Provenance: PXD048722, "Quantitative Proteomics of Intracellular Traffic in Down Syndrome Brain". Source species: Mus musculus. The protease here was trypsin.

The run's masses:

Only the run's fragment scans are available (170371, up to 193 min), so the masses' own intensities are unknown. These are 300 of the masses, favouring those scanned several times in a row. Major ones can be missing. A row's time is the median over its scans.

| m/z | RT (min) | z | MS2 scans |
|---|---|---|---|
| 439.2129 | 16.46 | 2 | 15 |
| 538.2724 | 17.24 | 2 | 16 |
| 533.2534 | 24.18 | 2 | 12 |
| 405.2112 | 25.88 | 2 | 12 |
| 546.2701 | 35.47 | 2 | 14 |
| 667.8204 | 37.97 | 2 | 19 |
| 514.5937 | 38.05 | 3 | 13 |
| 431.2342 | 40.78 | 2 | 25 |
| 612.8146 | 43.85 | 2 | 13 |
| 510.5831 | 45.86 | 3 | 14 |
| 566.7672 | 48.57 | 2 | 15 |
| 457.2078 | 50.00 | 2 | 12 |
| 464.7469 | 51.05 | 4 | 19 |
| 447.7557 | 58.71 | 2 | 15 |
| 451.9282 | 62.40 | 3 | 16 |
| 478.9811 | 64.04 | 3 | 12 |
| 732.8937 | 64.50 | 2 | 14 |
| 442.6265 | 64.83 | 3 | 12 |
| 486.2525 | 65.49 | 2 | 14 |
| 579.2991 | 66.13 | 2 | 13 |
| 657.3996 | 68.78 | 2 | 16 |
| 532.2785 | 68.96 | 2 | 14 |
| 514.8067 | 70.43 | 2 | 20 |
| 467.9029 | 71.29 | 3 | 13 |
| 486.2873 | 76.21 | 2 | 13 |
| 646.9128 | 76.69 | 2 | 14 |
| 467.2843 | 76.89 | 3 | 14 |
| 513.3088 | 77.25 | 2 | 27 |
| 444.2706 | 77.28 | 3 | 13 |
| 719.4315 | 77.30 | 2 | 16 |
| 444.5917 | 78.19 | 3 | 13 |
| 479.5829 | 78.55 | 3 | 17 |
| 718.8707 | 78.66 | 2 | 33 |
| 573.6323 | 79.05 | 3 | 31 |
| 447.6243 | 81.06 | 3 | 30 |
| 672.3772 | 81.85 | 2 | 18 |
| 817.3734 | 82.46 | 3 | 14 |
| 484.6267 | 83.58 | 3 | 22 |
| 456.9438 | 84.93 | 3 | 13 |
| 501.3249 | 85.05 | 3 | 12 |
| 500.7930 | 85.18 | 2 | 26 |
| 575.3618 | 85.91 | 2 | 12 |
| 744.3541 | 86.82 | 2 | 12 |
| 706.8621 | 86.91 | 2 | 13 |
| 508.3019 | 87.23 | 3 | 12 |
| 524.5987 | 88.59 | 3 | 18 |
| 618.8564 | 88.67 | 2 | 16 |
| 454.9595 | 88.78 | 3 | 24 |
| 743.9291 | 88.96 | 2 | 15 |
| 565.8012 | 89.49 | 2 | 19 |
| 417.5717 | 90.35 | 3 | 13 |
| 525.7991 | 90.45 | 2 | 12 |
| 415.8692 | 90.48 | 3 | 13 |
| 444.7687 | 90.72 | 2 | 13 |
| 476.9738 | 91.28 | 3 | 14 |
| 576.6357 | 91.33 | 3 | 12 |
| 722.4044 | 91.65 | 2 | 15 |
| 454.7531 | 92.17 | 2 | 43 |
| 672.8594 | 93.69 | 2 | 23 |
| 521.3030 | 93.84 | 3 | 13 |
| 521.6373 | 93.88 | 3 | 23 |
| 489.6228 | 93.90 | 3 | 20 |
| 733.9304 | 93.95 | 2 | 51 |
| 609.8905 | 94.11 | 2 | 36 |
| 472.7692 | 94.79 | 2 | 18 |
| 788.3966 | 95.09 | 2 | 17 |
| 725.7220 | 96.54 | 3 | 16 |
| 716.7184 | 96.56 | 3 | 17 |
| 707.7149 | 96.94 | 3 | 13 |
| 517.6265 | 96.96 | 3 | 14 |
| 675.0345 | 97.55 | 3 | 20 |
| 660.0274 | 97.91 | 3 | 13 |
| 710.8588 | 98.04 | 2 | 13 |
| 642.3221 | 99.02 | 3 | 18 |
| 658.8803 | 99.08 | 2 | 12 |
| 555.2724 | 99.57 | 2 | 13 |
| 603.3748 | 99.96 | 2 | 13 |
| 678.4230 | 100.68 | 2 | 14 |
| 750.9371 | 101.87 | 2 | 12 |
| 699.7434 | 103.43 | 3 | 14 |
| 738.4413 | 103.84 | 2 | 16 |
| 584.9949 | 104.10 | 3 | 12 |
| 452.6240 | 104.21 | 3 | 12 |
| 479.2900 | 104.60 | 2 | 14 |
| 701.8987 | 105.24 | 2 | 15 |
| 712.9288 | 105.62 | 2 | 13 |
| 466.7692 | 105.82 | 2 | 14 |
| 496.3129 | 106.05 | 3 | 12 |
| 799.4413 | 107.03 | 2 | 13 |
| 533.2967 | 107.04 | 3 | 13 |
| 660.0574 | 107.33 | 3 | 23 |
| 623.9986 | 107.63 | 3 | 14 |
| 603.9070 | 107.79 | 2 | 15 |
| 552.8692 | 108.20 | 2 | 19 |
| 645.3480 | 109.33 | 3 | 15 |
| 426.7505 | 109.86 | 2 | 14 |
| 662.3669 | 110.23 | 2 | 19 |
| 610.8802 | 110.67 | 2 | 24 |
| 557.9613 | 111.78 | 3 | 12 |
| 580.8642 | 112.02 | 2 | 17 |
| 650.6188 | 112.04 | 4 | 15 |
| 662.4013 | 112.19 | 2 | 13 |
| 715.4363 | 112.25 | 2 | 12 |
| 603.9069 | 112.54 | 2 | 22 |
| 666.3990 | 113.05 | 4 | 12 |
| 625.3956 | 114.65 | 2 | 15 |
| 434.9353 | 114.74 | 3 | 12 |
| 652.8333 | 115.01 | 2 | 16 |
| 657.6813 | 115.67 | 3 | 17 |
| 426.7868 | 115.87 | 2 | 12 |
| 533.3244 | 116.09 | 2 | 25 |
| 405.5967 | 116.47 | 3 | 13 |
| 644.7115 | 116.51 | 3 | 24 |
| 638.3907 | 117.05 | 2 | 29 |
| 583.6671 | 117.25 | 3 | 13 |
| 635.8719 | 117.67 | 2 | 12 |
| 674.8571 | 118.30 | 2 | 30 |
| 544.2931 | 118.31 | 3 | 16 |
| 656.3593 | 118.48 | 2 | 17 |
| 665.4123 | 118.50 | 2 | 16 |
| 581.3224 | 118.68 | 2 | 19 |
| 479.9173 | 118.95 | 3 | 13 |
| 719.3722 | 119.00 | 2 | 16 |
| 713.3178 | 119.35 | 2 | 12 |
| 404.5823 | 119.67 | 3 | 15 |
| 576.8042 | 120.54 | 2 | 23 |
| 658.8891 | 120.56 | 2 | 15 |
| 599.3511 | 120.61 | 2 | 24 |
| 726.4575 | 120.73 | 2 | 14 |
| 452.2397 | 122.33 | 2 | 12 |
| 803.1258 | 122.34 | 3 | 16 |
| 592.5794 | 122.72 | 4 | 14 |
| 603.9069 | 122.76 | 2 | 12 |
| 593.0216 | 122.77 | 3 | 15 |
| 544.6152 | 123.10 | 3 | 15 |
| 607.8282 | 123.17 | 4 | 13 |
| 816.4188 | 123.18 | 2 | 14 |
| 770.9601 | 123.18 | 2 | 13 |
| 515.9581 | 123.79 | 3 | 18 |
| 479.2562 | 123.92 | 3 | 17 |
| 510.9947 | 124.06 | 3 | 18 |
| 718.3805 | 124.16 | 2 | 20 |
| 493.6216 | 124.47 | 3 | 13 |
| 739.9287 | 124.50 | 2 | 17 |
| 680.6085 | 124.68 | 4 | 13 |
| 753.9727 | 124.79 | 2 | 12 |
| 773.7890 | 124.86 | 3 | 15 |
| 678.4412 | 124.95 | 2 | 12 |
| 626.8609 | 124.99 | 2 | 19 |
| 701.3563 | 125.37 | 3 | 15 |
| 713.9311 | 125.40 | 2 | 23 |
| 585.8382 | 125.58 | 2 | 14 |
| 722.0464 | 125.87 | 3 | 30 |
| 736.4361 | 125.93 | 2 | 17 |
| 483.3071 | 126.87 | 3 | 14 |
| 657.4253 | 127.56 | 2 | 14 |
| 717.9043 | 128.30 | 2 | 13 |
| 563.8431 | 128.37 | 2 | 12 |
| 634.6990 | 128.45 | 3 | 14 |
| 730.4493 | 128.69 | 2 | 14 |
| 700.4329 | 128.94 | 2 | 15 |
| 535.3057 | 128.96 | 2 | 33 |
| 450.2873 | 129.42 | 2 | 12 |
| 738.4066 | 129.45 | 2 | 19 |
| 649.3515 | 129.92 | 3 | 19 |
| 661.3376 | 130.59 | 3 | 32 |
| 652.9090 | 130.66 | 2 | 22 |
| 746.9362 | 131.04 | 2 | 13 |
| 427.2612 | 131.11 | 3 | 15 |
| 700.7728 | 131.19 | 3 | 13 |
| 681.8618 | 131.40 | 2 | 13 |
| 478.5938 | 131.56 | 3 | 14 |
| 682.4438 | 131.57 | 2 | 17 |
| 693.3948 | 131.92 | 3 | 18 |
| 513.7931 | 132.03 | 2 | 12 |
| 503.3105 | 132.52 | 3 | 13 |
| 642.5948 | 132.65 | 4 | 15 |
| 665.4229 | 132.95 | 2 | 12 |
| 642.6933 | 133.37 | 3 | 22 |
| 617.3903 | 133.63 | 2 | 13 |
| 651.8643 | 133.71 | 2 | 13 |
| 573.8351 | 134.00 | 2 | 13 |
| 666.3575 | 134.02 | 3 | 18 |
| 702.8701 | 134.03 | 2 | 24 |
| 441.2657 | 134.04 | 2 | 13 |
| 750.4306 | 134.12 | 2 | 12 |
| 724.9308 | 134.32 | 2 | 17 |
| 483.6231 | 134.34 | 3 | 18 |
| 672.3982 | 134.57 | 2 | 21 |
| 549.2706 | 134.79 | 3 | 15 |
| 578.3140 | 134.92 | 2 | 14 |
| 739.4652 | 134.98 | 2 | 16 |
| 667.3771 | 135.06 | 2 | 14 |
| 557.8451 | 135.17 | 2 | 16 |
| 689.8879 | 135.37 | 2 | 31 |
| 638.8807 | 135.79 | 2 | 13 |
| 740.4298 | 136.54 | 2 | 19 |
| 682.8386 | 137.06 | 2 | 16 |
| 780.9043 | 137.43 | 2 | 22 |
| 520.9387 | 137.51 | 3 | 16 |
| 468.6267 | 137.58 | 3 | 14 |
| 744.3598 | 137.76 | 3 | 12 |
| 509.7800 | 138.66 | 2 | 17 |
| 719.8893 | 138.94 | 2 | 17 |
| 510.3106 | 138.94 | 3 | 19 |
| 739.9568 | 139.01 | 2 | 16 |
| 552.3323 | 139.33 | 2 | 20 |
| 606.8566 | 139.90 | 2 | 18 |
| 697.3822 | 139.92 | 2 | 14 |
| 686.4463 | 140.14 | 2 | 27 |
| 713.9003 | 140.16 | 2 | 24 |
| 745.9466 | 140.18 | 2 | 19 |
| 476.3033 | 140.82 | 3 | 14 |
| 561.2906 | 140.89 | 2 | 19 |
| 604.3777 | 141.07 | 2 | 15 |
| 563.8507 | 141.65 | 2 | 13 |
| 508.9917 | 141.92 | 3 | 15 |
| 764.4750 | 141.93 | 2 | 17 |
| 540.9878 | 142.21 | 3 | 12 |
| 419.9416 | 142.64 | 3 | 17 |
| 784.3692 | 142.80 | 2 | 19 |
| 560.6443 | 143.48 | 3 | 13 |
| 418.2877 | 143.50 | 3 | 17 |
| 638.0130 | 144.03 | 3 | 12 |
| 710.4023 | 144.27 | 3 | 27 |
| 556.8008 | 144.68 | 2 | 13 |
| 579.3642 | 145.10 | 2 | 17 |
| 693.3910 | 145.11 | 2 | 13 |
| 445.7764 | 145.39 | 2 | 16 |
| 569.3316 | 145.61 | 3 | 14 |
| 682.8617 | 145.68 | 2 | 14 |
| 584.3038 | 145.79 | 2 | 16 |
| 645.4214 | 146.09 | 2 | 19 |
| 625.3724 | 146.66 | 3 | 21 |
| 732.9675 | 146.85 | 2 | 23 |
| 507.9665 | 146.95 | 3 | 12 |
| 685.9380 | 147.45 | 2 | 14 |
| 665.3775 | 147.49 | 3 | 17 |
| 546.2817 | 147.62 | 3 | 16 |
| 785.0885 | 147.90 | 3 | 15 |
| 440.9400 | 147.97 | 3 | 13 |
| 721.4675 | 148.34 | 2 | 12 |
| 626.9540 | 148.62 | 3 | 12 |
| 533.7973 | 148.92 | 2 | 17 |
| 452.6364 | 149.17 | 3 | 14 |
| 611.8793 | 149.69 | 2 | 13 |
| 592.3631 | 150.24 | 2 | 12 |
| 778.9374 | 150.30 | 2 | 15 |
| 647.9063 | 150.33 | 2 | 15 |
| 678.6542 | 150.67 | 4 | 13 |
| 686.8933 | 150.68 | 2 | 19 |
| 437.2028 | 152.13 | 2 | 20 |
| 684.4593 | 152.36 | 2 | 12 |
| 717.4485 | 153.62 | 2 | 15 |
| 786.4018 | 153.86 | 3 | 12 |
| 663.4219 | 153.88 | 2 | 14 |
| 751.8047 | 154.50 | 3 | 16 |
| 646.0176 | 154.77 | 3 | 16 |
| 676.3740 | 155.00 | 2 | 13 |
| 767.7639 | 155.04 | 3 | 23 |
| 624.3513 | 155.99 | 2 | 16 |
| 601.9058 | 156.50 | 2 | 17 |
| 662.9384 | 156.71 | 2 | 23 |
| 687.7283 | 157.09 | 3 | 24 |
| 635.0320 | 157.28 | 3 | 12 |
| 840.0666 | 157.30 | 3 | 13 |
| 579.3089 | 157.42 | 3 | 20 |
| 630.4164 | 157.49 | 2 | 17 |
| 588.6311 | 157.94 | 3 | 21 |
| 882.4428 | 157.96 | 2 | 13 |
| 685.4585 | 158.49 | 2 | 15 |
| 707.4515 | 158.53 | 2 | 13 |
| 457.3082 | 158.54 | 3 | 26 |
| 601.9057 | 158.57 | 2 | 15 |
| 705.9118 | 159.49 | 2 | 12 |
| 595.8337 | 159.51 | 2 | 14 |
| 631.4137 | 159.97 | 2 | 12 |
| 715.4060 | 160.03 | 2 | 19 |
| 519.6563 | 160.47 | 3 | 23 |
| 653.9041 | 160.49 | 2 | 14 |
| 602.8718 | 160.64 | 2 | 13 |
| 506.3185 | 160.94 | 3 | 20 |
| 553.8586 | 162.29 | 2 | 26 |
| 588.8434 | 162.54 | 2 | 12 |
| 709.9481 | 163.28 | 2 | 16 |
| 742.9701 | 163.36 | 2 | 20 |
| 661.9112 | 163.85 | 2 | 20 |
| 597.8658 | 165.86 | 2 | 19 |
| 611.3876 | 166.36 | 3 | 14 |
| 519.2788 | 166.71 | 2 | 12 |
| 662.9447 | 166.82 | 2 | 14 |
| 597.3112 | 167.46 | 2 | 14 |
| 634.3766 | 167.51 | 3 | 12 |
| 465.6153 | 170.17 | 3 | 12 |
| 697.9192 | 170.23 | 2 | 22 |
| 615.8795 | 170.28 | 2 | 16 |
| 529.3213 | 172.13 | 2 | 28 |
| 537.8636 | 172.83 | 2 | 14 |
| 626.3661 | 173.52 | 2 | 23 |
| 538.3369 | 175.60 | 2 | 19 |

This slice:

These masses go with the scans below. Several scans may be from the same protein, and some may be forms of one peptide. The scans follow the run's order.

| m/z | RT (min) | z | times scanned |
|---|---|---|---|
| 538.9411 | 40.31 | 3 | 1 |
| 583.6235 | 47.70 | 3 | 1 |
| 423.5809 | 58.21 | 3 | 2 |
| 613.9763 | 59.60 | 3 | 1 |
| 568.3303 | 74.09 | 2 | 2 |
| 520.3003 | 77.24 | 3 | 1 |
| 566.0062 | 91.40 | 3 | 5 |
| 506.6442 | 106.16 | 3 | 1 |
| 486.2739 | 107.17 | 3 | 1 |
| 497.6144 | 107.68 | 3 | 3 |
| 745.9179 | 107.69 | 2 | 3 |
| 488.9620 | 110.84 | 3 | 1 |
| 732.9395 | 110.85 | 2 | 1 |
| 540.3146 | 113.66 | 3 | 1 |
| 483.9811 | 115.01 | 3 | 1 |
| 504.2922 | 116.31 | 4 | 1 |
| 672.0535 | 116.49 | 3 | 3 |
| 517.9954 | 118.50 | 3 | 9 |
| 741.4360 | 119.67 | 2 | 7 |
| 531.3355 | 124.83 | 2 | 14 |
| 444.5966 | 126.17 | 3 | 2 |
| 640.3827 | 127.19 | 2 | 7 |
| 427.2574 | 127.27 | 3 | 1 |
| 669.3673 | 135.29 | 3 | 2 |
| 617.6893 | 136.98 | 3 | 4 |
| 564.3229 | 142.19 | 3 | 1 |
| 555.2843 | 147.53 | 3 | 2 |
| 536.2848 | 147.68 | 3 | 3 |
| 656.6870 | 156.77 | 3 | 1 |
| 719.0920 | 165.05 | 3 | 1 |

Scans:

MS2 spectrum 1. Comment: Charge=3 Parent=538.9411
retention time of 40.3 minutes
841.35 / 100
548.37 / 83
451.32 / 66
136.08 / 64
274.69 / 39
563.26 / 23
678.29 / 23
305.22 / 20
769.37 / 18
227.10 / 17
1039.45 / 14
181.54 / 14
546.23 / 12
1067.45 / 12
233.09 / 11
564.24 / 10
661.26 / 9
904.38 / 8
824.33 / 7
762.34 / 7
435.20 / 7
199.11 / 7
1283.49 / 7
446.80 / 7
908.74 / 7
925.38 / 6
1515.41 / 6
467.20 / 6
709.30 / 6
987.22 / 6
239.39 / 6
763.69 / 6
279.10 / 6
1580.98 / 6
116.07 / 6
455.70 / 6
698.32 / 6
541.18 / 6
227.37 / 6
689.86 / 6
Peptide: YNERYDPEPK[TMTpro]
Match confidence: leaning, 75%
From: Clathrin interactor 1 (Clint1, Q99KN9), if the peptide is right
Peak labels: immonium Y = 136.08, int(PE-CO) = 199.11, int(PE) = 227.10, y2²⁺ = 274.69, int(YD) = 279.10, cleaved tag = 305.22, int(RYD) = 435.20, y1 = 451.32, b4-NH3 = 546.23, y2 = 548.37, b4 = 563.26, int(ERYD) = 564.24, b5-NH3 = 709.30, b6-NH3 = 824.33, b6 = 841.35, a8 = 1039.45, b8 = 1067.45

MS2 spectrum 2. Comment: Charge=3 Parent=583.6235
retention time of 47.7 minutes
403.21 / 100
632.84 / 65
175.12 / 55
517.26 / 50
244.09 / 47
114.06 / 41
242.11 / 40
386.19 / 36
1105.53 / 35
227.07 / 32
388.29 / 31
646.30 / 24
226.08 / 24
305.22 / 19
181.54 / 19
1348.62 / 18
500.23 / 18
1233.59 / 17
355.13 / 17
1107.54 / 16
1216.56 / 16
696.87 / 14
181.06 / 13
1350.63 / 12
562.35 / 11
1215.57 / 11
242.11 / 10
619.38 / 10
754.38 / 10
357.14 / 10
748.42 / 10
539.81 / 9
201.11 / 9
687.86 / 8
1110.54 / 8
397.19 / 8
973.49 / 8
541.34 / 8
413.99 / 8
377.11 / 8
Peptide: [Acetyl]-AQDQGEK[TMTpro]ENPMR
Match confidence: confident, 99%
From: Large ribosomal subunit protein uL5 (Rpl11, Q9CXW4)
Peak labels: b1 = 114.06, y1 = 175.12, b2 = 242.11, int(QD) = 244.09, cleaved tag = 305.22, b3 = 357.14, y3-NH3 = 386.19, y3 = 403.21, y4-NH3 = 500.23, y4 = 517.26, y6²⁺ = 539.81, int(EK[TMTpro]) = 562.35, int(GEK[TMTpro]) = 619.38, y8²⁺ = 632.84, y5 = 646.30, y9-H2O²⁺ = 687.86, y9²⁺ = 696.87, int(GEK[TMTpro]E) = 748.42, y10²⁺ = 754.38

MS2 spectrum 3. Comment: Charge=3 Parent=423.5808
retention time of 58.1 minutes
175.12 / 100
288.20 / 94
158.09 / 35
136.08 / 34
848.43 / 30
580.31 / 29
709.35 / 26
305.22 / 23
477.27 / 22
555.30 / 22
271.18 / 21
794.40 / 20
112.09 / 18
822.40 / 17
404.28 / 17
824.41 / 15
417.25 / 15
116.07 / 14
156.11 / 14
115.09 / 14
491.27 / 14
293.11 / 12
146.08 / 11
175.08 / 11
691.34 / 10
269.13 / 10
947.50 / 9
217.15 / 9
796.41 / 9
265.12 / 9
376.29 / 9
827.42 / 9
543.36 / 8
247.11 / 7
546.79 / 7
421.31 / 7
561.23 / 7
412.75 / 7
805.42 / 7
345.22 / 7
Peptide: [TMTpro]-VREYELR
Match confidence: confident, 99%
From: Large ribosomal subunit protein uL5 (Rpl11, Q9CXW4)
Peak labels: immonium R-NH3 = 112.09, immonium Y = 136.08, y1-NH3 = 158.09, y1 = 175.12, int(EY-CO) = 265.12, y2-NH3 = 271.18, y2 = 288.20, int(EY) = 293.11, cleaved tag = 305.22, b3²⁺ = 345.22, a1 = 376.29, b1 = 404.28, y3 = 417.25, b5²⁺ = 491.27, b2-NH3 = 543.36, y4 = 580.31, y5-H2O = 691.34, y5 = 709.35, y6-NH3 = 848.43

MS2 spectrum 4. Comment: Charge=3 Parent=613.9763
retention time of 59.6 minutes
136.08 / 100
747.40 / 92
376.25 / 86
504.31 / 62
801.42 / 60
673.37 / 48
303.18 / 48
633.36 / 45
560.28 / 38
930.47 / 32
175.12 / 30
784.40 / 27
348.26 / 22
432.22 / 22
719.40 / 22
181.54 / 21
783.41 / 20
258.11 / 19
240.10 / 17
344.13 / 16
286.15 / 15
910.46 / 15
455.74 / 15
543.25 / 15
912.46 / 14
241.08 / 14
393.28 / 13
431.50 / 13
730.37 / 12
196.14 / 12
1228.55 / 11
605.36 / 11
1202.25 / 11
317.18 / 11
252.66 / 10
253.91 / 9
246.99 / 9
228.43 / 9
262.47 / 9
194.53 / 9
Peptide: [TMTpro]-AQENYEQLQEQR
Match confidence: confident, 99%
From: Coiled-coil domain-containing protein 177 (Ccdc177, Q3UHB8)
Peak labels: immonium Y = 136.08, y1 = 175.12, int(QE-H2O) = 240.10, int(QE) = 258.11, y2-NH3 = 286.15, y2 = 303.18, a1 = 348.26, b1 = 376.25, y3 = 432.22, b2 = 504.31, y4-NH3 = 543.25, y4 = 560.28, a3 = 605.36, b3 = 633.36, y5 = 673.37, a4 = 719.40, b4-NH3 = 730.37, b4 = 747.40, y6-H2O = 783.41, y6-NH3 = 784.40, y6 = 801.42, b5 = 910.46, y7-H2O = 912.46, y7 = 930.47

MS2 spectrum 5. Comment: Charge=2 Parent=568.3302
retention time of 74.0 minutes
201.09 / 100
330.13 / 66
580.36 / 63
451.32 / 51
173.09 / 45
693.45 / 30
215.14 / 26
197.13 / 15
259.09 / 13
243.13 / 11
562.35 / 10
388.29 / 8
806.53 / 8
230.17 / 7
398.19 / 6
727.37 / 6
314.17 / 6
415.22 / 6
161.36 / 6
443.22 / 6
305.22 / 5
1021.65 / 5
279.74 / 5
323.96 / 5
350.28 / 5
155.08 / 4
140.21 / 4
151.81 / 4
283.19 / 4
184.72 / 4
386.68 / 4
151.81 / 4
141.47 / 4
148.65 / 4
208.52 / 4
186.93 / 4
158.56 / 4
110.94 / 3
Peptide: AEEILEK[TMTpro]
Match confidence: confident, 98%
From: Large ribosomal subunit protein uL5 (Rpl11, Q9CXW4)
Peak labels: a2 = 173.09, b2 = 201.09, int(EI-CO) = 215.14, int(EI) = 243.13, int(EE) = 259.09, cleaved tag = 305.22, b3 = 330.13, a4 = 415.22, b4 = 443.22, y1 = 451.32, y2-H2O = 562.35, y2 = 580.36, y3 = 693.45, y4 = 806.53

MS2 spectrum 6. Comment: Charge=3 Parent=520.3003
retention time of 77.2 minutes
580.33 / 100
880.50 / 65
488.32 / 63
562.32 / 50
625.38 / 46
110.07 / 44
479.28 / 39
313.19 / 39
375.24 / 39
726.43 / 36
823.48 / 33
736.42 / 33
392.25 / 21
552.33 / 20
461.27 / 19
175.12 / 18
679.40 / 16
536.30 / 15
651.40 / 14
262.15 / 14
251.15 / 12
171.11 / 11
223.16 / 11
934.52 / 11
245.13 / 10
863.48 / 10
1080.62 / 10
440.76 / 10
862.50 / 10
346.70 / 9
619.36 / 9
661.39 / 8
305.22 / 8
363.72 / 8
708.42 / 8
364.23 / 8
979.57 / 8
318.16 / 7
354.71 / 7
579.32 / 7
Peptide: [TMTpro]-SSTVGPTHLLSR
Match confidence: confident, 99%
From: Rab11 family-interacting protein 2 (Rab11fip2, G3XA57)
Peak labels: immonium H = 110.07, y1 = 175.12, int(HL-CO) = 223.16, y2-NH3 = 245.13, int(HL) = 251.15, y2 = 262.15, cleaved tag = 305.22, y5²⁺ = 313.19, y6-H2O²⁺ = 354.71, y6²⁺ = 363.72, int(HLL) = 364.23, y3 = 375.24, b1 = 392.25, y8²⁺ = 440.76, b2-H2O = 461.27, b2 = 479.28, y4 = 488.32, a3 = 552.33, b3-H2O = 562.32, b3 = 580.33, y5 = 625.38, a4 = 651.40, b4-H2O = 661.39, b4 = 679.40, y6-H2O = 708.42, y6 = 726.43, b5 = 736.42, y7 = 823.48, y8-H2O = 862.50, y8-NH3 = 863.48, y8 = 880.50, b7 = 934.52, y9 = 979.57, y10 = 1080.62

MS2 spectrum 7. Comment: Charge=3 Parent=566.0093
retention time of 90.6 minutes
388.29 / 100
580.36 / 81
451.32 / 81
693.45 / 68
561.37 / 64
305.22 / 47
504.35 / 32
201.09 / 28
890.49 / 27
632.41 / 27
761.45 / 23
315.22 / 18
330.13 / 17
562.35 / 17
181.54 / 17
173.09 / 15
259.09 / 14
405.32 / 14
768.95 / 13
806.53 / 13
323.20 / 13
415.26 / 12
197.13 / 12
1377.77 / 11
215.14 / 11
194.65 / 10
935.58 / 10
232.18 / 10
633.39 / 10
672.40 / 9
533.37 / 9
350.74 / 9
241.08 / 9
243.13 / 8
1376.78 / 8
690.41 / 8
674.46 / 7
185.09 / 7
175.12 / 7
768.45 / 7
Relative to scan 5, this peptide measures about 560.36 Da heavier. The peaks in common include that scan's y1, y2, y3 and y4. Moved by the same mass: that scan's b2 to 761.45 (b5 here), b3 to 890.49 (b6 here).
Peptide: GAK[TMTpro]AEEILEK[TMTpro]
Match confidence: confident, 99%
From: Large ribosomal subunit protein uL5 (Rpl11, Q9CXW4)
Peak labels: int(AE-CO) = 173.09, int(AE) = 201.09, int(EI-CO) = 215.14, int(EE-H2O) = 241.08, int(EI) = 243.13, int(EE) = 259.09, cleaved tag = 305.22, int(AEE) = 330.13, y1 = 451.32, int(AK[TMTpro]) = 504.35, a3 = 533.37, b3 = 561.37, y2-H2O = 562.35, y2 = 580.36, b4 = 632.41, int(K[TMTpro]AE) = 633.39, y3 = 693.45, b5 = 761.45, y4 = 806.53, b6 = 890.49, y5 = 935.58

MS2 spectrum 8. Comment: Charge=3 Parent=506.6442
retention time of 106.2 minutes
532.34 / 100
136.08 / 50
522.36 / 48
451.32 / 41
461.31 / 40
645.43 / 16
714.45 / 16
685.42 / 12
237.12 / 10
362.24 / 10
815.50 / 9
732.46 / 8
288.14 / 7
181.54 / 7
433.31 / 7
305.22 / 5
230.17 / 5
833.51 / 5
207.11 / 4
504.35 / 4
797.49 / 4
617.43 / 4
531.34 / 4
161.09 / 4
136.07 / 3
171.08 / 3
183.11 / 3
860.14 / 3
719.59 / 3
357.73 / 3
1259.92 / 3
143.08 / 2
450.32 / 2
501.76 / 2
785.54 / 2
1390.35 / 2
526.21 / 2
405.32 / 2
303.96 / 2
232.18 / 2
Peptide: [TMTpro]-GVAISTYAK[TMTpro]
Match confidence: confident, 99%
From: Rho GTPase-activating protein 39 (Arhgap39, P59281)
Peak labels: immonium Y = 136.08, cleaved tag = 305.22, b1 = 362.24, a2 = 433.31, y1 = 451.32, b2 = 461.31, a3 = 504.35, y2 = 522.36, b3 = 532.34, a4 = 617.43, b4 = 645.43, y3 = 685.42, b5-H2O = 714.45, b5 = 732.46, b6-H2O = 815.50, b6 = 833.51

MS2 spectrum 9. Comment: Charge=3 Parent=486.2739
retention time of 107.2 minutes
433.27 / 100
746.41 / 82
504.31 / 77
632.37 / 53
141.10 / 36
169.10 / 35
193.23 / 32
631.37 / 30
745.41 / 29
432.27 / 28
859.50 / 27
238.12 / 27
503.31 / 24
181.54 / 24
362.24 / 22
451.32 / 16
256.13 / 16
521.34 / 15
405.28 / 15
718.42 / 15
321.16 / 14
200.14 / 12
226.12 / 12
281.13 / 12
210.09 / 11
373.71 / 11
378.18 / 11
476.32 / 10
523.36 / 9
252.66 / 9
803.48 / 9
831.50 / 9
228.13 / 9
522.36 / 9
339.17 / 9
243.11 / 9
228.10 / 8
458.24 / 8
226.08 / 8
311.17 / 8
Peptide: [TMTpro]-QAQGDMAK[TMTpro]
Match confidence: fairly confident, 95%
From: Cholesterol side-chain cleavage enzyme, mitochondrial (Cyp11a1, Q9QZ82)
Peak labels: a1 = 405.28, b1 = 433.27, y1 = 451.32, a2 = 476.32, b2 = 504.31, y2 = 522.36, b3 = 632.37

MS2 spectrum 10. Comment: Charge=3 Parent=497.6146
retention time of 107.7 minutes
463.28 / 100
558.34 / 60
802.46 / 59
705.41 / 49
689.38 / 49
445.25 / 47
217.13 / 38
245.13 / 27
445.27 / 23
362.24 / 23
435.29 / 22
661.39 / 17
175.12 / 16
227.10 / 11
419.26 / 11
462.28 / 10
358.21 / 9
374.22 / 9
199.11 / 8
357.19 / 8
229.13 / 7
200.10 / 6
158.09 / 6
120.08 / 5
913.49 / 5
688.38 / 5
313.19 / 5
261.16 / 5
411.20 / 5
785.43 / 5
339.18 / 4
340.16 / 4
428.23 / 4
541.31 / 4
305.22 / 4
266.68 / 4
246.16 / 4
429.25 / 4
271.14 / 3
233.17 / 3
Peptide: [TMTpro]-GTPEPFLAQAR
Match confidence: confident, 99%
From: Rho GTPase-activating protein 39 (Arhgap39, P59281)
Peak labels: immonium F = 120.08, y1-NH3 = 158.09, y1 = 175.12, int(TP) = 199.11, int(AQ) = 200.10, int(PF-CO) = 217.13, int(PE) = 227.10, y2-NH3 = 229.13, int(FL-CO) = 233.17, int(PF) = 245.13, y2 = 246.16, int(FL) = 261.16, int(AQA) = 271.14, cleaved tag = 305.22, int(LAQ) = 313.19, y3-NH3 = 357.19, int(PFL) = 358.21, b1 = 362.24, y3 = 374.22, y4-NH3 = 428.23, int(PFLA) = 429.25, a2 = 435.29, y4 = 445.25, b2-H2O = 445.27, b2 = 463.28, y5-NH3 = 541.31, y5 = 558.34, a4 = 661.39, y6-NH3 = 688.38, b4 = 689.38, y6 = 705.41, y7-NH3 = 785.43, y7 = 802.46, y8-H2O = 913.49

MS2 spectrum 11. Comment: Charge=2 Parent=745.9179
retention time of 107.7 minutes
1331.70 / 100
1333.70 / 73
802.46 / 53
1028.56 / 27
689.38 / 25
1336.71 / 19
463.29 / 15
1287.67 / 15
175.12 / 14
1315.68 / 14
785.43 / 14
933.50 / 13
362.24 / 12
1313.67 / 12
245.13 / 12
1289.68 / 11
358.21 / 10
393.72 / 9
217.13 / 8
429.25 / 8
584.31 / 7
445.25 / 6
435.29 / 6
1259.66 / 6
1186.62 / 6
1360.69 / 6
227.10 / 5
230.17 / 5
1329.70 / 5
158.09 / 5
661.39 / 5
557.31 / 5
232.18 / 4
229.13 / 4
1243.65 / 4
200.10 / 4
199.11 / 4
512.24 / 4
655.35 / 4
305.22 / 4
The same neutral mass as scan 10, in a different charge state and at about the same time. The peaks in common include that scan's b1, b2, b4, y1, y4 and y7.
Peptide: [TMTpro]-GTPEPFLAQAR
Match confidence: confident, 99%
From: Rho GTPase-activating protein 39 (Arhgap39, P59281)
Peak labels: y1-NH3 = 158.09, y1 = 175.12, y2-NH3 = 229.13, cleaved tag = 305.22, int(PFL) = 358.21, b1 = 362.24, int(PFLA) = 429.25, a2 = 435.29, y4 = 445.25, b2 = 463.29, int(PFLAQ) = 557.31, int(PEPFL) = 584.31, int(PEPFLA) = 655.35, a4 = 661.39, b4 = 689.38, y7-NH3 = 785.43, y7 = 802.46, b6 = 933.50, y9 = 1028.56

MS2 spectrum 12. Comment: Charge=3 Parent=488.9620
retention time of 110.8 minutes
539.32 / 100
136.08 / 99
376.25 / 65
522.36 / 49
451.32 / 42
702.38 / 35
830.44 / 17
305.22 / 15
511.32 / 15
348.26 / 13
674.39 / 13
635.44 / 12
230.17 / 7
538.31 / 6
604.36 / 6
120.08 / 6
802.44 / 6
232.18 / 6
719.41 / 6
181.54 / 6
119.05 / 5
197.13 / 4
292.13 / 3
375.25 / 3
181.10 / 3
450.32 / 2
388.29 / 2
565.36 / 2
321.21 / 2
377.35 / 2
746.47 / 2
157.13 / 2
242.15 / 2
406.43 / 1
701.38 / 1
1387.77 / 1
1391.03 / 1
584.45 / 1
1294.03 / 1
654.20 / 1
Peptide: [TMTpro]-AYYQLAK[TMTpro]
Match confidence: confident, 99%
From: DnaJ homolog subfamily A member 3, mitochondrial (Dnaja3, Q99M87)
Peak labels: immonium Y = 136.08, int(QL) = 242.15, int(YQ) = 292.13, cleaved tag = 305.22, a1 = 348.26, b1 = 376.25, y1 = 451.32, a2 = 511.32, y2 = 522.36, b2 = 539.32, y3 = 635.44, a3 = 674.39, b3 = 702.38, y4-NH3 = 746.47, a4 = 802.44, b4 = 830.44

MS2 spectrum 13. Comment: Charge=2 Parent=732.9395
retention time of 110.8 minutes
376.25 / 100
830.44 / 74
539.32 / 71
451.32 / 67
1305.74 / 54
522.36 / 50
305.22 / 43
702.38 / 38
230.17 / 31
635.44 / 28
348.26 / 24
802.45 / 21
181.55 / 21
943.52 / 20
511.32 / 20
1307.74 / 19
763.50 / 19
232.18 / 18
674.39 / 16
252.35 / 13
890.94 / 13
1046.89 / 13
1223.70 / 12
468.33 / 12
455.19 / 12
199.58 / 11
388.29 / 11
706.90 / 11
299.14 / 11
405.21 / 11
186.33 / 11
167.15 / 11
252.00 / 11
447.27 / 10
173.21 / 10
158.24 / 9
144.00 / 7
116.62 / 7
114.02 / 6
The same neutral mass as scan 12, in a different charge state and at about the same time. Recurring here: scan 12's b1, b2, b3, b4, y1, y2 and y3.
Peptide: [TMTpro]-AYYQLAK[TMTpro]
Match confidence: confident, 99%
From: DnaJ homolog subfamily A member 3, mitochondrial (Dnaja3, Q99M87)
Peak labels: cleaved tag = 305.22, a1 = 348.26, b1 = 376.25, int(YQL) = 405.21, y1 = 451.32, int(YYQ) = 455.19, a2 = 511.32, y2 = 522.36, b2 = 539.32, y3 = 635.44, a3 = 674.39, b3 = 702.38, y4 = 763.50, a4 = 802.45, b4 = 830.44, b5 = 943.52

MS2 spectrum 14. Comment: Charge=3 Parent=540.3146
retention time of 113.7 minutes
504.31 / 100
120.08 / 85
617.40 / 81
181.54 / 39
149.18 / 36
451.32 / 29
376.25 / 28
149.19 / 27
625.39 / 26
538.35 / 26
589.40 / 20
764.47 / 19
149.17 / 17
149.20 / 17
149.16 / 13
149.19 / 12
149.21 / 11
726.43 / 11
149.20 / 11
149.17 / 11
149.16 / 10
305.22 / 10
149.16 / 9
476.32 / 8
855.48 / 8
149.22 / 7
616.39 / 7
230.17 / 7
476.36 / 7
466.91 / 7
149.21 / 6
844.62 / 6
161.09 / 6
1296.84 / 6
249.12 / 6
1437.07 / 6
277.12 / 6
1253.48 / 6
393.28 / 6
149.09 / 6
Peptide: [TMTpro]-AQLFETSSK[TMTpro]
Match confidence: confident, 99%
From: Ras-related protein Rab-24 (Rab24, P35290)
Peak labels: immonium F = 120.08, int(FE-CO) = 249.12, int(FE) = 277.12, cleaved tag = 305.22, b1 = 376.25, y1 = 451.32, a2 = 476.32, b2 = 504.31, y2 = 538.35, a3 = 589.40, b3 = 617.40, y3 = 625.39, y4 = 726.43, b4 = 764.47, y5 = 855.48

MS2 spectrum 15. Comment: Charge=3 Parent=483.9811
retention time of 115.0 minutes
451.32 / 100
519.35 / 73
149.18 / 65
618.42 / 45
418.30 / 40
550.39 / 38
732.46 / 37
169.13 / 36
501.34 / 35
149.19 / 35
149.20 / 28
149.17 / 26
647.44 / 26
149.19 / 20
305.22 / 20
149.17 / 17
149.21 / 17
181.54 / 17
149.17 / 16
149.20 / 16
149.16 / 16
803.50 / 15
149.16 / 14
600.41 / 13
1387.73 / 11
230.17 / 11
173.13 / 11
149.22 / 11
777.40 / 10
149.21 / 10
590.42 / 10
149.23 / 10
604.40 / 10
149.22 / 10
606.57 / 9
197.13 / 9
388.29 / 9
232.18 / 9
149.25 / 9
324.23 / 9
Peptide: [TMTpro]-LTVNAPVK[TMTpro]
Match confidence: confident, 99%
From: A-kinase anchor protein SPHKAP (Sphkap, Q6NSW3)
Peak labels: int(PV-CO) = 169.13, int(PV) = 197.13, cleaved tag = 305.22, y3²⁺ = 324.23, b1 = 418.30, y1 = 451.32, b2-H2O = 501.34, b2 = 519.35, y2 = 550.39, a3 = 590.42, b3-H2O = 600.41, b3 = 618.42, y3 = 647.44, b4 = 732.46, b5 = 803.50

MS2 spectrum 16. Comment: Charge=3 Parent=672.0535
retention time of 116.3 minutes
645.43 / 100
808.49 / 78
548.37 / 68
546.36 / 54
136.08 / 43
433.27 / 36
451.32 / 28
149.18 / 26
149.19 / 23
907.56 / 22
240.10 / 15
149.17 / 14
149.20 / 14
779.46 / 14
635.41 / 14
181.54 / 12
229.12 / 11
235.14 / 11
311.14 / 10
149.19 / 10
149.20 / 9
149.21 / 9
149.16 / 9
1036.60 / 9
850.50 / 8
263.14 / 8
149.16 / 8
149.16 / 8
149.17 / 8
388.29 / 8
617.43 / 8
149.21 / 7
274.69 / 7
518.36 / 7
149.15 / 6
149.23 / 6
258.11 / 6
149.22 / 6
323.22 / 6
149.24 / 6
Peptide: [TMTpro]-QLVYVEQAGSSPK[TMTpro]
Match confidence: confident, 99%
From: Rho GTPase-activating protein 39 (Arhgap39, P59281)
Peak labels: immonium Y = 136.08, int(VE) = 229.12, int(VY-CO) = 235.14, int(EQ-H2O) = 240.10, int(EQ) = 258.11, int(VY) = 263.14, y2²⁺ = 274.69, b1 = 433.27, y1 = 451.32, a2 = 518.36, b2 = 546.36, y2 = 548.37, a3 = 617.43, y3 = 635.41, b3 = 645.43, y5 = 779.46, b4 = 808.49, y6 = 850.50, b5 = 907.56, b6 = 1036.60

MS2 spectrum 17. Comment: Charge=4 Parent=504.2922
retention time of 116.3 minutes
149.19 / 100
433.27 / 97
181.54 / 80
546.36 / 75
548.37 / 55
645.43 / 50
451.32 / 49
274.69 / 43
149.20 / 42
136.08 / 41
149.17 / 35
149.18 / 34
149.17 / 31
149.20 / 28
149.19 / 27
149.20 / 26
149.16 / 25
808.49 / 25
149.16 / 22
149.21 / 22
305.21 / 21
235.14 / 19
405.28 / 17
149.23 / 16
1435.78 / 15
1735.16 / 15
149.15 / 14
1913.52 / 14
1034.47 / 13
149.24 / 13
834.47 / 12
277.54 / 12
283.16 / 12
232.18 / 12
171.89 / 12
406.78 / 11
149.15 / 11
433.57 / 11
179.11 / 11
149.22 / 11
The same neutral mass as scan 16, in a different charge state and at about the same time. Recurring here: scan 16's b1, b2, b3, b4, y1, y2 and y2²⁺.
Peptide: [TMTpro]-QLVYVEQAGSSPK[TMTpro]
Match confidence: confident, 99%
From: Rho GTPase-activating protein 39 (Arhgap39, P59281)
Peak labels: immonium Y = 136.08, y2²⁺ = 274.69, cleaved tag = 305.21, a1 = 405.28, b1 = 433.27, y1 = 451.32, b2 = 546.36, y2 = 548.37, b3 = 645.43, b4 = 808.49

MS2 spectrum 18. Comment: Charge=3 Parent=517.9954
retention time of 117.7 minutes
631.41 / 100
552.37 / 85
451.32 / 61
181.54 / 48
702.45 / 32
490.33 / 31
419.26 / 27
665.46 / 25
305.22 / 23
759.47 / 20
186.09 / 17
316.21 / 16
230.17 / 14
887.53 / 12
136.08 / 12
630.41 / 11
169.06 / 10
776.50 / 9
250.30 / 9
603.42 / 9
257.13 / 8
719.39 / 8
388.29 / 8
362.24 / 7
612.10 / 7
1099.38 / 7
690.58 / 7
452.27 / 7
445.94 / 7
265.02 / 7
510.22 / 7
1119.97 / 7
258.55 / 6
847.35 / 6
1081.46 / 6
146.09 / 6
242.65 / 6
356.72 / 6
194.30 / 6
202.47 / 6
Peptide: [TMTpro]-GGVLAGQLTK[TMTpro]
Match confidence: confident, 99%
From: Lysophosphatidic acid phosphatase type 6 (Acp6, Q8BP40)
Peak labels: int(GQ) = 186.09, int(AGQ) = 257.13, cleaved tag = 305.22, b1 = 362.24, b2 = 419.26, y1 = 451.32, a3 = 490.33, y2 = 552.37, a4 = 603.42, b4 = 631.41, y3 = 665.46, b5 = 702.45, b6 = 759.47, prec²⁺ = 776.50, b7 = 887.53

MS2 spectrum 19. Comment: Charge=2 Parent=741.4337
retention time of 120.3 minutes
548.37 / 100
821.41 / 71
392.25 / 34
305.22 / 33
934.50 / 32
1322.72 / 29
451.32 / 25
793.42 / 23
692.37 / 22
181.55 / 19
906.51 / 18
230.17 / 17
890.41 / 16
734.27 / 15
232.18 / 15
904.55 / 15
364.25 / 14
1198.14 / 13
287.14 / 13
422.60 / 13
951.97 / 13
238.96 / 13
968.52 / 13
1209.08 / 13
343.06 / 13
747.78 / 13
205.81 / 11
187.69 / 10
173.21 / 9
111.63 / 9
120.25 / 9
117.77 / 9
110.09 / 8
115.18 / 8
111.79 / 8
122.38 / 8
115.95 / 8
Peptide: [TMTpro]-SWNELPK[TMTpro]
Match confidence: confident, 99%
From: A-kinase anchor protein SPHKAP (Sphkap, Q6NSW3)
Peak labels: cleaved tag = 305.22, a1 = 364.25, b1 = 392.25, y1 = 451.32, y2 = 548.37, b3 = 692.37, a4 = 793.42, b4 = 821.41, y5 = 904.55, a5 = 906.51, b5 = 934.50

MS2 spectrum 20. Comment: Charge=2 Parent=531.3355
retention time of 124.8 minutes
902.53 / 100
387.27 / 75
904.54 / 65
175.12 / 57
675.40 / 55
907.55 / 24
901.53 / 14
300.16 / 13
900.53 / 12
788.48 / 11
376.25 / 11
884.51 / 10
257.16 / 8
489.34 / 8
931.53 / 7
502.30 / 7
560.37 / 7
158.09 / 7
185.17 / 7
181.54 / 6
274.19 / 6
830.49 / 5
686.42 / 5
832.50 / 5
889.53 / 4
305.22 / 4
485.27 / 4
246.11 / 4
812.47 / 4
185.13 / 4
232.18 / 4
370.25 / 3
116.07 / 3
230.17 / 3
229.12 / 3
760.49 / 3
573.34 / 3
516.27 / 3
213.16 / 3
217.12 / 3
Peptide: [TMTpro]-ALADLVR
Match confidence: confident, 99%
From: Coiled-coil domain-containing protein 177 (Ccdc177, Q3UHB8)
Peak labels: y1-NH3 = 158.09, y1 = 175.12, int(LA) = 185.13, int(LV-CO) = 185.17, int(LV) = 213.16, int(DL) = 229.12, y2-NH3 = 257.16, y2 = 274.19, int(LAD) = 300.16, cleaved tag = 305.22, y3-NH3 = 370.25, b1 = 376.25, y3 = 387.27, y4-NH3 = 485.27, b2 = 489.34, y4 = 502.30, b3 = 560.37, y5 = 573.34, b4 = 675.40, y6 = 686.42, a5 = 760.49, b5 = 788.48

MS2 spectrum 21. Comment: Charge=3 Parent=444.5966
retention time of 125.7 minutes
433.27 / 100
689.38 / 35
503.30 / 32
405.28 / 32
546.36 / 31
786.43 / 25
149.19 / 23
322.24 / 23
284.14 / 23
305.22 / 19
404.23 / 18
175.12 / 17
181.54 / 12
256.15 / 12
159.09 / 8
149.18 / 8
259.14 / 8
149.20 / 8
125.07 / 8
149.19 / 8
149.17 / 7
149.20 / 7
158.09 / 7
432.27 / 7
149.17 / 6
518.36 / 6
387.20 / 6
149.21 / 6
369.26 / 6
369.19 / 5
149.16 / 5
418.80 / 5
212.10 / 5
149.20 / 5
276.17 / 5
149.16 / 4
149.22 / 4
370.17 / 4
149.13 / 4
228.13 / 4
Peptide: [TMTpro]-QLPWVQTR
Match confidence: confident, 99%
From: Rho GTPase-activating protein 39 (Arhgap39, P59281)
Peak labels: y1-NH3 = 158.09, immonium W = 159.09, y1 = 175.12, int(VQ) = 228.13, int(PW-CO) = 256.15, y2-NH3 = 259.14, y2 = 276.17, int(PW) = 284.14, cleaved tag = 305.22, y3-NH3 = 387.20, y3 = 404.23, a1 = 405.28, b1 = 433.27, y4 = 503.30, a2 = 518.36, b2 = 546.36, y5 = 689.38, y6 = 786.43

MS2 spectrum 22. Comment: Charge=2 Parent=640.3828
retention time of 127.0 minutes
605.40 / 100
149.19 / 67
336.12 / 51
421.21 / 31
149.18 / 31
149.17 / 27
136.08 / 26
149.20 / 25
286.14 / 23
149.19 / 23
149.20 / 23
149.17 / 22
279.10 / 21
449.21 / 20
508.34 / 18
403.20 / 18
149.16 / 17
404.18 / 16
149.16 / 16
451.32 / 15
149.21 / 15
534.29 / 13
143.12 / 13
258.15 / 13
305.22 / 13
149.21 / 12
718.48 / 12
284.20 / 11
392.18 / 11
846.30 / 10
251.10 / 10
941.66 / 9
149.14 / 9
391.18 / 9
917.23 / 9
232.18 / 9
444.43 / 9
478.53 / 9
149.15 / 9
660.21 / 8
Peptide: YDGIILPGK[TMTpro]
Match confidence: confident, 99%
From: Large ribosomal subunit protein uL5 (Rpl11, Q9CXW4)
Peak labels: immonium Y = 136.08, a2 = 251.10, b2 = 279.10, int(GII) = 284.20, int(DGI) = 286.14, cleaved tag = 305.22, b3 = 336.12, a4 = 421.21, b4 = 449.21, y1 = 451.32, y2 = 508.34, y3 = 605.40, y4 = 718.48

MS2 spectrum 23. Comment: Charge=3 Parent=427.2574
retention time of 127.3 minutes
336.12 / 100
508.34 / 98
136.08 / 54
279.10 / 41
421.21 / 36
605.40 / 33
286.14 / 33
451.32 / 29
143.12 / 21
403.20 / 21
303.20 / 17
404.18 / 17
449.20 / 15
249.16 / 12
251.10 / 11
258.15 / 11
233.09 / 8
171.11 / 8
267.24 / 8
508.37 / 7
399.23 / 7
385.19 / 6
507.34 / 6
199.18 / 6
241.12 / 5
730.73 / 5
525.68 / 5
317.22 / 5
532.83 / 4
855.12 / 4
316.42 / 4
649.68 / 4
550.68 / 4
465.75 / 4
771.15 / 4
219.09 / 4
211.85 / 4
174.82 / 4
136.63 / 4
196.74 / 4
Same neutral mass as scan 22, in a different charge state and at about the same time. The peaks in common include that scan's b2, b3, b4, y1, y2 and y3.
Peptide: YDGIILPGK[TMTpro]
Match confidence: confident, 99%
From: Large ribosomal subunit protein uL5 (Rpl11, Q9CXW4)
Peak labels: immonium Y = 136.08, int(GI-CO) = 143.12, int(GI) = 171.11, a2 = 251.10, b2 = 279.10, int(DGI) = 286.14, y3²⁺ = 303.20, b3 = 336.12, int(DGII) = 399.23, a4 = 421.21, b4 = 449.20, y1 = 451.32, y2 = 508.34, y3 = 605.40

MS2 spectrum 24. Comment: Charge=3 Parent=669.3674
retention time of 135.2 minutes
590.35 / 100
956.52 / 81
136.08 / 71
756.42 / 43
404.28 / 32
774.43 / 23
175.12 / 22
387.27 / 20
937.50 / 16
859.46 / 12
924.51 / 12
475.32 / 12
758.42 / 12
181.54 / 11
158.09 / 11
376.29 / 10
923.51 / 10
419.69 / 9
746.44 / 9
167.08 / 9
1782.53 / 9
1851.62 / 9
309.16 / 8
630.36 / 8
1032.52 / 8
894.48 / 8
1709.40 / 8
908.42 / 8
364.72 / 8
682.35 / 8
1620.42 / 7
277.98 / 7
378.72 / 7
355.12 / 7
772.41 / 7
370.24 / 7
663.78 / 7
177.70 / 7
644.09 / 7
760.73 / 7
Peptide: [TMTpro]-VADPSYLPTQQDVLR
Match confidence: confident, 99%
From: Guanine nucleotide-binding protein G(q) subunit alpha (Gnaq, P21279)
Peak labels: immonium Y = 136.08, y1-NH3 = 158.09, y1 = 175.12, y3-NH3 = 370.24, a1 = 376.29, y3 = 387.27, b1 = 404.28, b2 = 475.32, b3 = 590.35, y5 = 630.36, a5 = 746.44, b5-H2O = 756.42, y6 = 758.42, b5 = 774.43, y7 = 859.46, b6 = 937.50, y8 = 956.52

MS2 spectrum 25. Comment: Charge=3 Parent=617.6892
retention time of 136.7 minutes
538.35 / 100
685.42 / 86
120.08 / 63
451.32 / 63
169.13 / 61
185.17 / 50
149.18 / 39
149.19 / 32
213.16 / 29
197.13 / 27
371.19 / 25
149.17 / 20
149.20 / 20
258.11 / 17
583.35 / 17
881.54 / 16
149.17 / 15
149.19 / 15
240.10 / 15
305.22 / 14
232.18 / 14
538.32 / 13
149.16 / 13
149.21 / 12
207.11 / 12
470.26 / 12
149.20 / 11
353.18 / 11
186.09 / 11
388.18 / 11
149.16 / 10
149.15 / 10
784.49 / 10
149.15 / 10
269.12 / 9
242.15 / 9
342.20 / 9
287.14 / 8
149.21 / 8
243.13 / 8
Peptide: VLEQLTGQTPVFSK[TMTpro]
Match confidence: confident, 99%
From: Large ribosomal subunit protein uL5 (Rpl11, Q9CXW4)
Peak labels: immonium F = 120.08, int(PV-CO) = 169.13, a2 = 185.17, int(GQ) = 186.09, int(PV) = 197.13, b2 = 213.16, int(EQ-H2O) = 240.10, int(QL) = 242.15, int(LE) = 243.13, int(EQ) = 258.11, int(TGQ-H2O) = 269.12, int(TGQ) = 287.14, cleaved tag = 305.22, b3 = 342.20, int(LEQ-H2O) = 353.18, int(LEQ) = 371.19, int(TGQT) = 388.18, y1 = 451.32, b4 = 470.26, y2 = 538.35, b5 = 583.35, y3 = 685.42, y4 = 784.49, y5 = 881.54

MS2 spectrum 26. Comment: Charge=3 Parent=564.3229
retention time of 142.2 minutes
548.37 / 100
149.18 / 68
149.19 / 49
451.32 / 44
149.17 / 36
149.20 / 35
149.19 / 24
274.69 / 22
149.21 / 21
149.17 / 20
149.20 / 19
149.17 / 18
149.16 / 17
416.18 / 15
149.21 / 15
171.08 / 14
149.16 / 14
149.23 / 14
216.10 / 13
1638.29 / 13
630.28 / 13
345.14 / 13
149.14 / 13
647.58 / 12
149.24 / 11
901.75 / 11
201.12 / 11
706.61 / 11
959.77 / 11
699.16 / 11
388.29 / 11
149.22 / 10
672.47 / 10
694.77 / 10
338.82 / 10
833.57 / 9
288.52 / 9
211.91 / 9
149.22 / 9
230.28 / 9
Peptide: NTEAVDLVTSLPK[TMTpro]
Match confidence: confident, 99%
From: Large ribosomal subunit protein bL27m (Mrpl27, Q99N92)
Peak labels: b2 = 216.10, y2²⁺ = 274.69, b3 = 345.14, b4 = 416.18, y1 = 451.32, y2 = 548.37, b6 = 630.28

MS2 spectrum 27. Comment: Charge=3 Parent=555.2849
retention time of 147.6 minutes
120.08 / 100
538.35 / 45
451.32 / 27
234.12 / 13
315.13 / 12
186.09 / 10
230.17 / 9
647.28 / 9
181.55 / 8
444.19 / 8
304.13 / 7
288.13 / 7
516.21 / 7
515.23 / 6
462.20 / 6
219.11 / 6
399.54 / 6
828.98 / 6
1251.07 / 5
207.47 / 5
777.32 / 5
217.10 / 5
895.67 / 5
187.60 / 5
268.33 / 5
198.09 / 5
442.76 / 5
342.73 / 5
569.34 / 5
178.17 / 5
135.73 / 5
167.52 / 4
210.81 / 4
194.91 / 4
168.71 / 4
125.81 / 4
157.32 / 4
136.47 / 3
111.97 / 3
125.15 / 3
Peptide: QDAFANFANFSK[TMTpro]
Match confidence: fairly confident, 90%
From: Clathrin interactor 1 (Clint1, Q99KN9)
Peak labels: immonium F = 120.08, int(AN) = 186.09, int(AF) = 219.11, b3 = 315.13, b4-H2O = 444.19, y1 = 451.32, b4 = 462.20, b5-H2O = 515.23, b5-NH3 = 516.21, y2 = 538.35, b6 = 647.28, b7-NH3 = 777.32

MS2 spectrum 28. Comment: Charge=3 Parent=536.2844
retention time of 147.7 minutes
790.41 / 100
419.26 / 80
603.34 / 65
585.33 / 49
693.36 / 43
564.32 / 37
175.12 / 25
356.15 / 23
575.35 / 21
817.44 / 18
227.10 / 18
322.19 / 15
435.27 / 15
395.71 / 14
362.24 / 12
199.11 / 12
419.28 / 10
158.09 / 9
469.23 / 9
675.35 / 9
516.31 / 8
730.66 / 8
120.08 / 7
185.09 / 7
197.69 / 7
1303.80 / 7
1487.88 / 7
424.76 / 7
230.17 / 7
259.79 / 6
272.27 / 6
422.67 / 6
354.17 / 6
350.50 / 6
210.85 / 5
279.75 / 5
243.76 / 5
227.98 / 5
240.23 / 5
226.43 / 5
Peptide: [TMTpro]-GGPSVDPEELFR
Match confidence: confident, 99%
From: DnaJ homolog subfamily A member 3, mitochondrial (Dnaja3, Q99M87)
Peak labels: immonium F = 120.08, y1-NH3 = 158.09, y1 = 175.12, int(PS) = 185.09, int(PE-CO) = 199.11, int(PE) = 227.10, y2 = 322.19, int(PEE) = 356.15, b1 = 362.24, y6²⁺ = 395.71, b2 = 419.26, y3 = 435.27, int(PEEL) = 469.23, b3 = 516.31, y4 = 564.32, a4 = 575.35, b4-H2O = 585.33, b4 = 603.34, y5-H2O = 675.35, y5 = 693.36, y6 = 790.41, b6 = 817.44

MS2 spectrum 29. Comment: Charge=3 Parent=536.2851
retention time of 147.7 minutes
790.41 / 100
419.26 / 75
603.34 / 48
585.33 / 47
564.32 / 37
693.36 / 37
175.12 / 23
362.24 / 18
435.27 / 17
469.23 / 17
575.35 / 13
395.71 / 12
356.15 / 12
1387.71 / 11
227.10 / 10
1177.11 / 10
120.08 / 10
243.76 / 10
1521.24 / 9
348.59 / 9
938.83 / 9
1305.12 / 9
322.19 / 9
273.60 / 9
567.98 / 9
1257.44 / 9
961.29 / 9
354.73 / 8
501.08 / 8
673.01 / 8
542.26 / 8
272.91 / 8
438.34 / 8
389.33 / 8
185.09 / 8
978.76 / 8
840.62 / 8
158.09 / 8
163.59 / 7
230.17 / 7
The same precursor as scan 28 and at about the same time. Shared peaks include that scan's b4, y1, y2, y3, y4, y5, y6 and y6²⁺.
Peptide: [TMTpro]-GGPSVDPEELFR
Match confidence: confident, 99%
From: DnaJ homolog subfamily A member 3, mitochondrial (Dnaja3, Q99M87)
Peak labels: immonium F = 120.08, y1-NH3 = 158.09, y1 = 175.12, int(PS) = 185.09, int(PE) = 227.10, y2 = 322.19, int(PEE) = 356.15, b1 = 362.24, y6²⁺ = 395.71, b2 = 419.26, y3 = 435.27, int(PEEL) = 469.23, y4 = 564.32, a4 = 575.35, b4-H2O = 585.33, b4 = 603.34, y5 = 693.36, y6 = 790.41

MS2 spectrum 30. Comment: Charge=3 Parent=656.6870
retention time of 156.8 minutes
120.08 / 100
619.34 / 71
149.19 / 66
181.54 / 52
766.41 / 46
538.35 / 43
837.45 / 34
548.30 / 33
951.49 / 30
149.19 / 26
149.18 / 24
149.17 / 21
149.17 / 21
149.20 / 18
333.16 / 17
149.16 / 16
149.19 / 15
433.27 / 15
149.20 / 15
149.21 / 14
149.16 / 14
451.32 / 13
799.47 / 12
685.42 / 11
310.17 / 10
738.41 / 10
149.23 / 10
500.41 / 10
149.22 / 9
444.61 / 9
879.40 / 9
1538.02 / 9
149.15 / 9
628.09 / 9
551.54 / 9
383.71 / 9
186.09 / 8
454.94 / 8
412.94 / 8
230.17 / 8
Relative to scan 27, the neutral mass is about 304.21 Da heavier. The peaks in common include that scan's y1 and y2. Moved by the same mass: that scan's b3 to 619.34, b4 to 766.41, b6 to 951.49.
Peptide: [TMTpro]-QDAFANFANFSK[TMTpro]
Match confidence: confident, 99%
From: Clathrin interactor 1 (Clint1, Q99KN9)
Peak labels: immonium F = 120.08, int(AN) = 186.09, int(FAN) = 333.16, b1 = 433.27, y1 = 451.32, y2 = 538.35, b2 = 548.30, b3 = 619.34, y3 = 685.42, a4 = 738.41, b4 = 766.41, y4 = 799.47, b5 = 837.45, b6 = 951.49

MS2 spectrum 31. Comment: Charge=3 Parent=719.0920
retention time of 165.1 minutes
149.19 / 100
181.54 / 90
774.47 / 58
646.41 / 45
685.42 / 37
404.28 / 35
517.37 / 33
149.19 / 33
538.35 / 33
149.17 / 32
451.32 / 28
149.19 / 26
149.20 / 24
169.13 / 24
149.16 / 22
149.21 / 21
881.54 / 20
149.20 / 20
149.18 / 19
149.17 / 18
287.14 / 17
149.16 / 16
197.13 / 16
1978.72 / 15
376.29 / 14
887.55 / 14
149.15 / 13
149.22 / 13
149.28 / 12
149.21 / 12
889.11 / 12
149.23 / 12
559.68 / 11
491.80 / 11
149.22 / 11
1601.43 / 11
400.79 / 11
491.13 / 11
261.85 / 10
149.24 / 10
Relative to scan 25, the neutral mass is about 304.21 Da heavier. Shared peaks include scan 25's y1, y2, y3 and y5. Shifted by that mass: that scan's b2 to 517.37, b3 to 646.41, b4 to 774.47, b5 to 887.55.
Peptide: [TMTpro]-VLEQLTGQTPVFSK[TMTpro]
Match confidence: confident, 99%
From: Large ribosomal subunit protein uL5 (Rpl11, Q9CXW4)
Peak labels: int(TGQ) = 287.14, a1 = 376.29, b1 = 404.28, y1 = 451.32, y6²⁺ = 491.80, b2 = 517.37, y2 = 538.35, b3 = 646.41, y3 = 685.42, b4 = 774.47, y5 = 881.54, b5 = 887.55

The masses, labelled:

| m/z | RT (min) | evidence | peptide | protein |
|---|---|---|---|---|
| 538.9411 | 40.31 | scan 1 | YNERYDPEPK[TMTpro] (uncertain) | Clint1, if the peptide is right |
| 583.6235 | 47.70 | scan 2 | [Acetyl]-AQDQGEK[TMTpro]ENPMR | Rpl11 |
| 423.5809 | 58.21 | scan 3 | [TMTpro]-VREYELR | Rpl11 |
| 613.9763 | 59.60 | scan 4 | [TMTpro]-AQENYEQLQEQR | Ccdc177 |
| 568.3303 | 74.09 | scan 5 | AEEILEK[TMTpro] | Rpl11 |
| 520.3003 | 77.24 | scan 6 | [TMTpro]-SSTVGPTHLLSR | Rab11fip2 |
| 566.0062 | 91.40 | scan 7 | GAK[TMTpro]AEEILEK[TMTpro] | Rpl11 |
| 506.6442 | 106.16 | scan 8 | [TMTpro]-GVAISTYAK[TMTpro] | Arhgap39 |
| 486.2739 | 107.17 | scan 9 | [TMTpro]-QAQGDMAK[TMTpro] | Cyp11a1 |
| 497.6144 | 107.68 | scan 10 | [TMTpro]-GTPEPFLAQAR | Arhgap39 |
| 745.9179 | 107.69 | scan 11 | [TMTpro]-GTPEPFLAQAR | Arhgap39 |
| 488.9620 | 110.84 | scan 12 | [TMTpro]-AYYQLAK[TMTpro] | Dnaja3 |
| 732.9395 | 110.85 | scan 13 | [TMTpro]-AYYQLAK[TMTpro] | Dnaja3 |
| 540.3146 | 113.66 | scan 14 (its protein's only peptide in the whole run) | [TMTpro]-AQLFETSSK[TMTpro] | Rab24 (rests on one peptide) |
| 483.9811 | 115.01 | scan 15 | [TMTpro]-LTVNAPVK[TMTpro] | Sphkap |
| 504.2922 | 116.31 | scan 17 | [TMTpro]-QLVYVEQAGSSPK[TMTpro] | Arhgap39 |
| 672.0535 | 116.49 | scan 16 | [TMTpro]-QLVYVEQAGSSPK[TMTpro] | Arhgap39 |
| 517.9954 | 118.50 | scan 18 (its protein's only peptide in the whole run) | [TMTpro]-GGVLAGQLTK[TMTpro] | Acp6 (rests on one peptide) |
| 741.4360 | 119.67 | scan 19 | [TMTpro]-SWNELPK[TMTpro] | Sphkap |
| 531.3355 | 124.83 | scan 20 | [TMTpro]-ALADLVR | Ccdc177 |
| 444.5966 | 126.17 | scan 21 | [TMTpro]-QLPWVQTR | Arhgap39 |
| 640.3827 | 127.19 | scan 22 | YDGIILPGK[TMTpro] | Rpl11 |
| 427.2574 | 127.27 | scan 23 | YDGIILPGK[TMTpro] | Rpl11 |
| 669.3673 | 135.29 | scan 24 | [TMTpro]-VADPSYLPTQQDVLR | Gnaq |
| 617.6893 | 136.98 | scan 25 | VLEQLTGQTPVFSK[TMTpro] | Rpl11 |
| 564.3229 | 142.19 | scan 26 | NTEAVDLVTSLPK[TMTpro] | Mrpl27 |
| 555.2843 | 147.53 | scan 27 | QDAFANFANFSK[TMTpro] | Clint1 |
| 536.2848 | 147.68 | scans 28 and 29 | [TMTpro]-GGPSVDPEELFR | Dnaja3 |
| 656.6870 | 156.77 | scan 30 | [TMTpro]-QDAFANFANFSK[TMTpro] | Clint1 |
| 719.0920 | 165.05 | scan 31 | [TMTpro]-VLEQLTGQTPVFSK[TMTpro] | Rpl11 |

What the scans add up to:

- Scans 2, 3, 5, 7, 22, 23, 25 and 31: 6 peptides of Large ribosomal subunit protein uL5 (Rpl11, Q9CXW4). These scans cover residues 2-13, 39-52, 76-85, 89-95 and 170-178 of its 178 residues.
- Scans 4 and 20: 2 peptides of Coiled-coil domain-containing protein 177 (Ccdc177, Q3UHB8). These scans cover residues 111-117 and 540-551 of its 706 residues.
- Scans 8, 10, 11, 16, 17 and 21: 4 peptides of Rho GTPase-activating protein 39 (Arhgap39, P59281). These scans cover residues 393-405, 541-551, 865-873 and 931-938 of its 1107 residues.
- Scans 12, 13, 28 and 29: 2 peptides of DnaJ homolog subfamily A member 3, mitochondrial (Dnaja3, Q99M87). These scans cover residues 112-118 and 176-187 of its 480 residues.
- Scans 15 and 19: 2 peptides of A-kinase anchor protein SPHKAP (Sphkap, Q6NSW3). These scans cover residues 440-446 and 1234-1241 of its 1687 residues.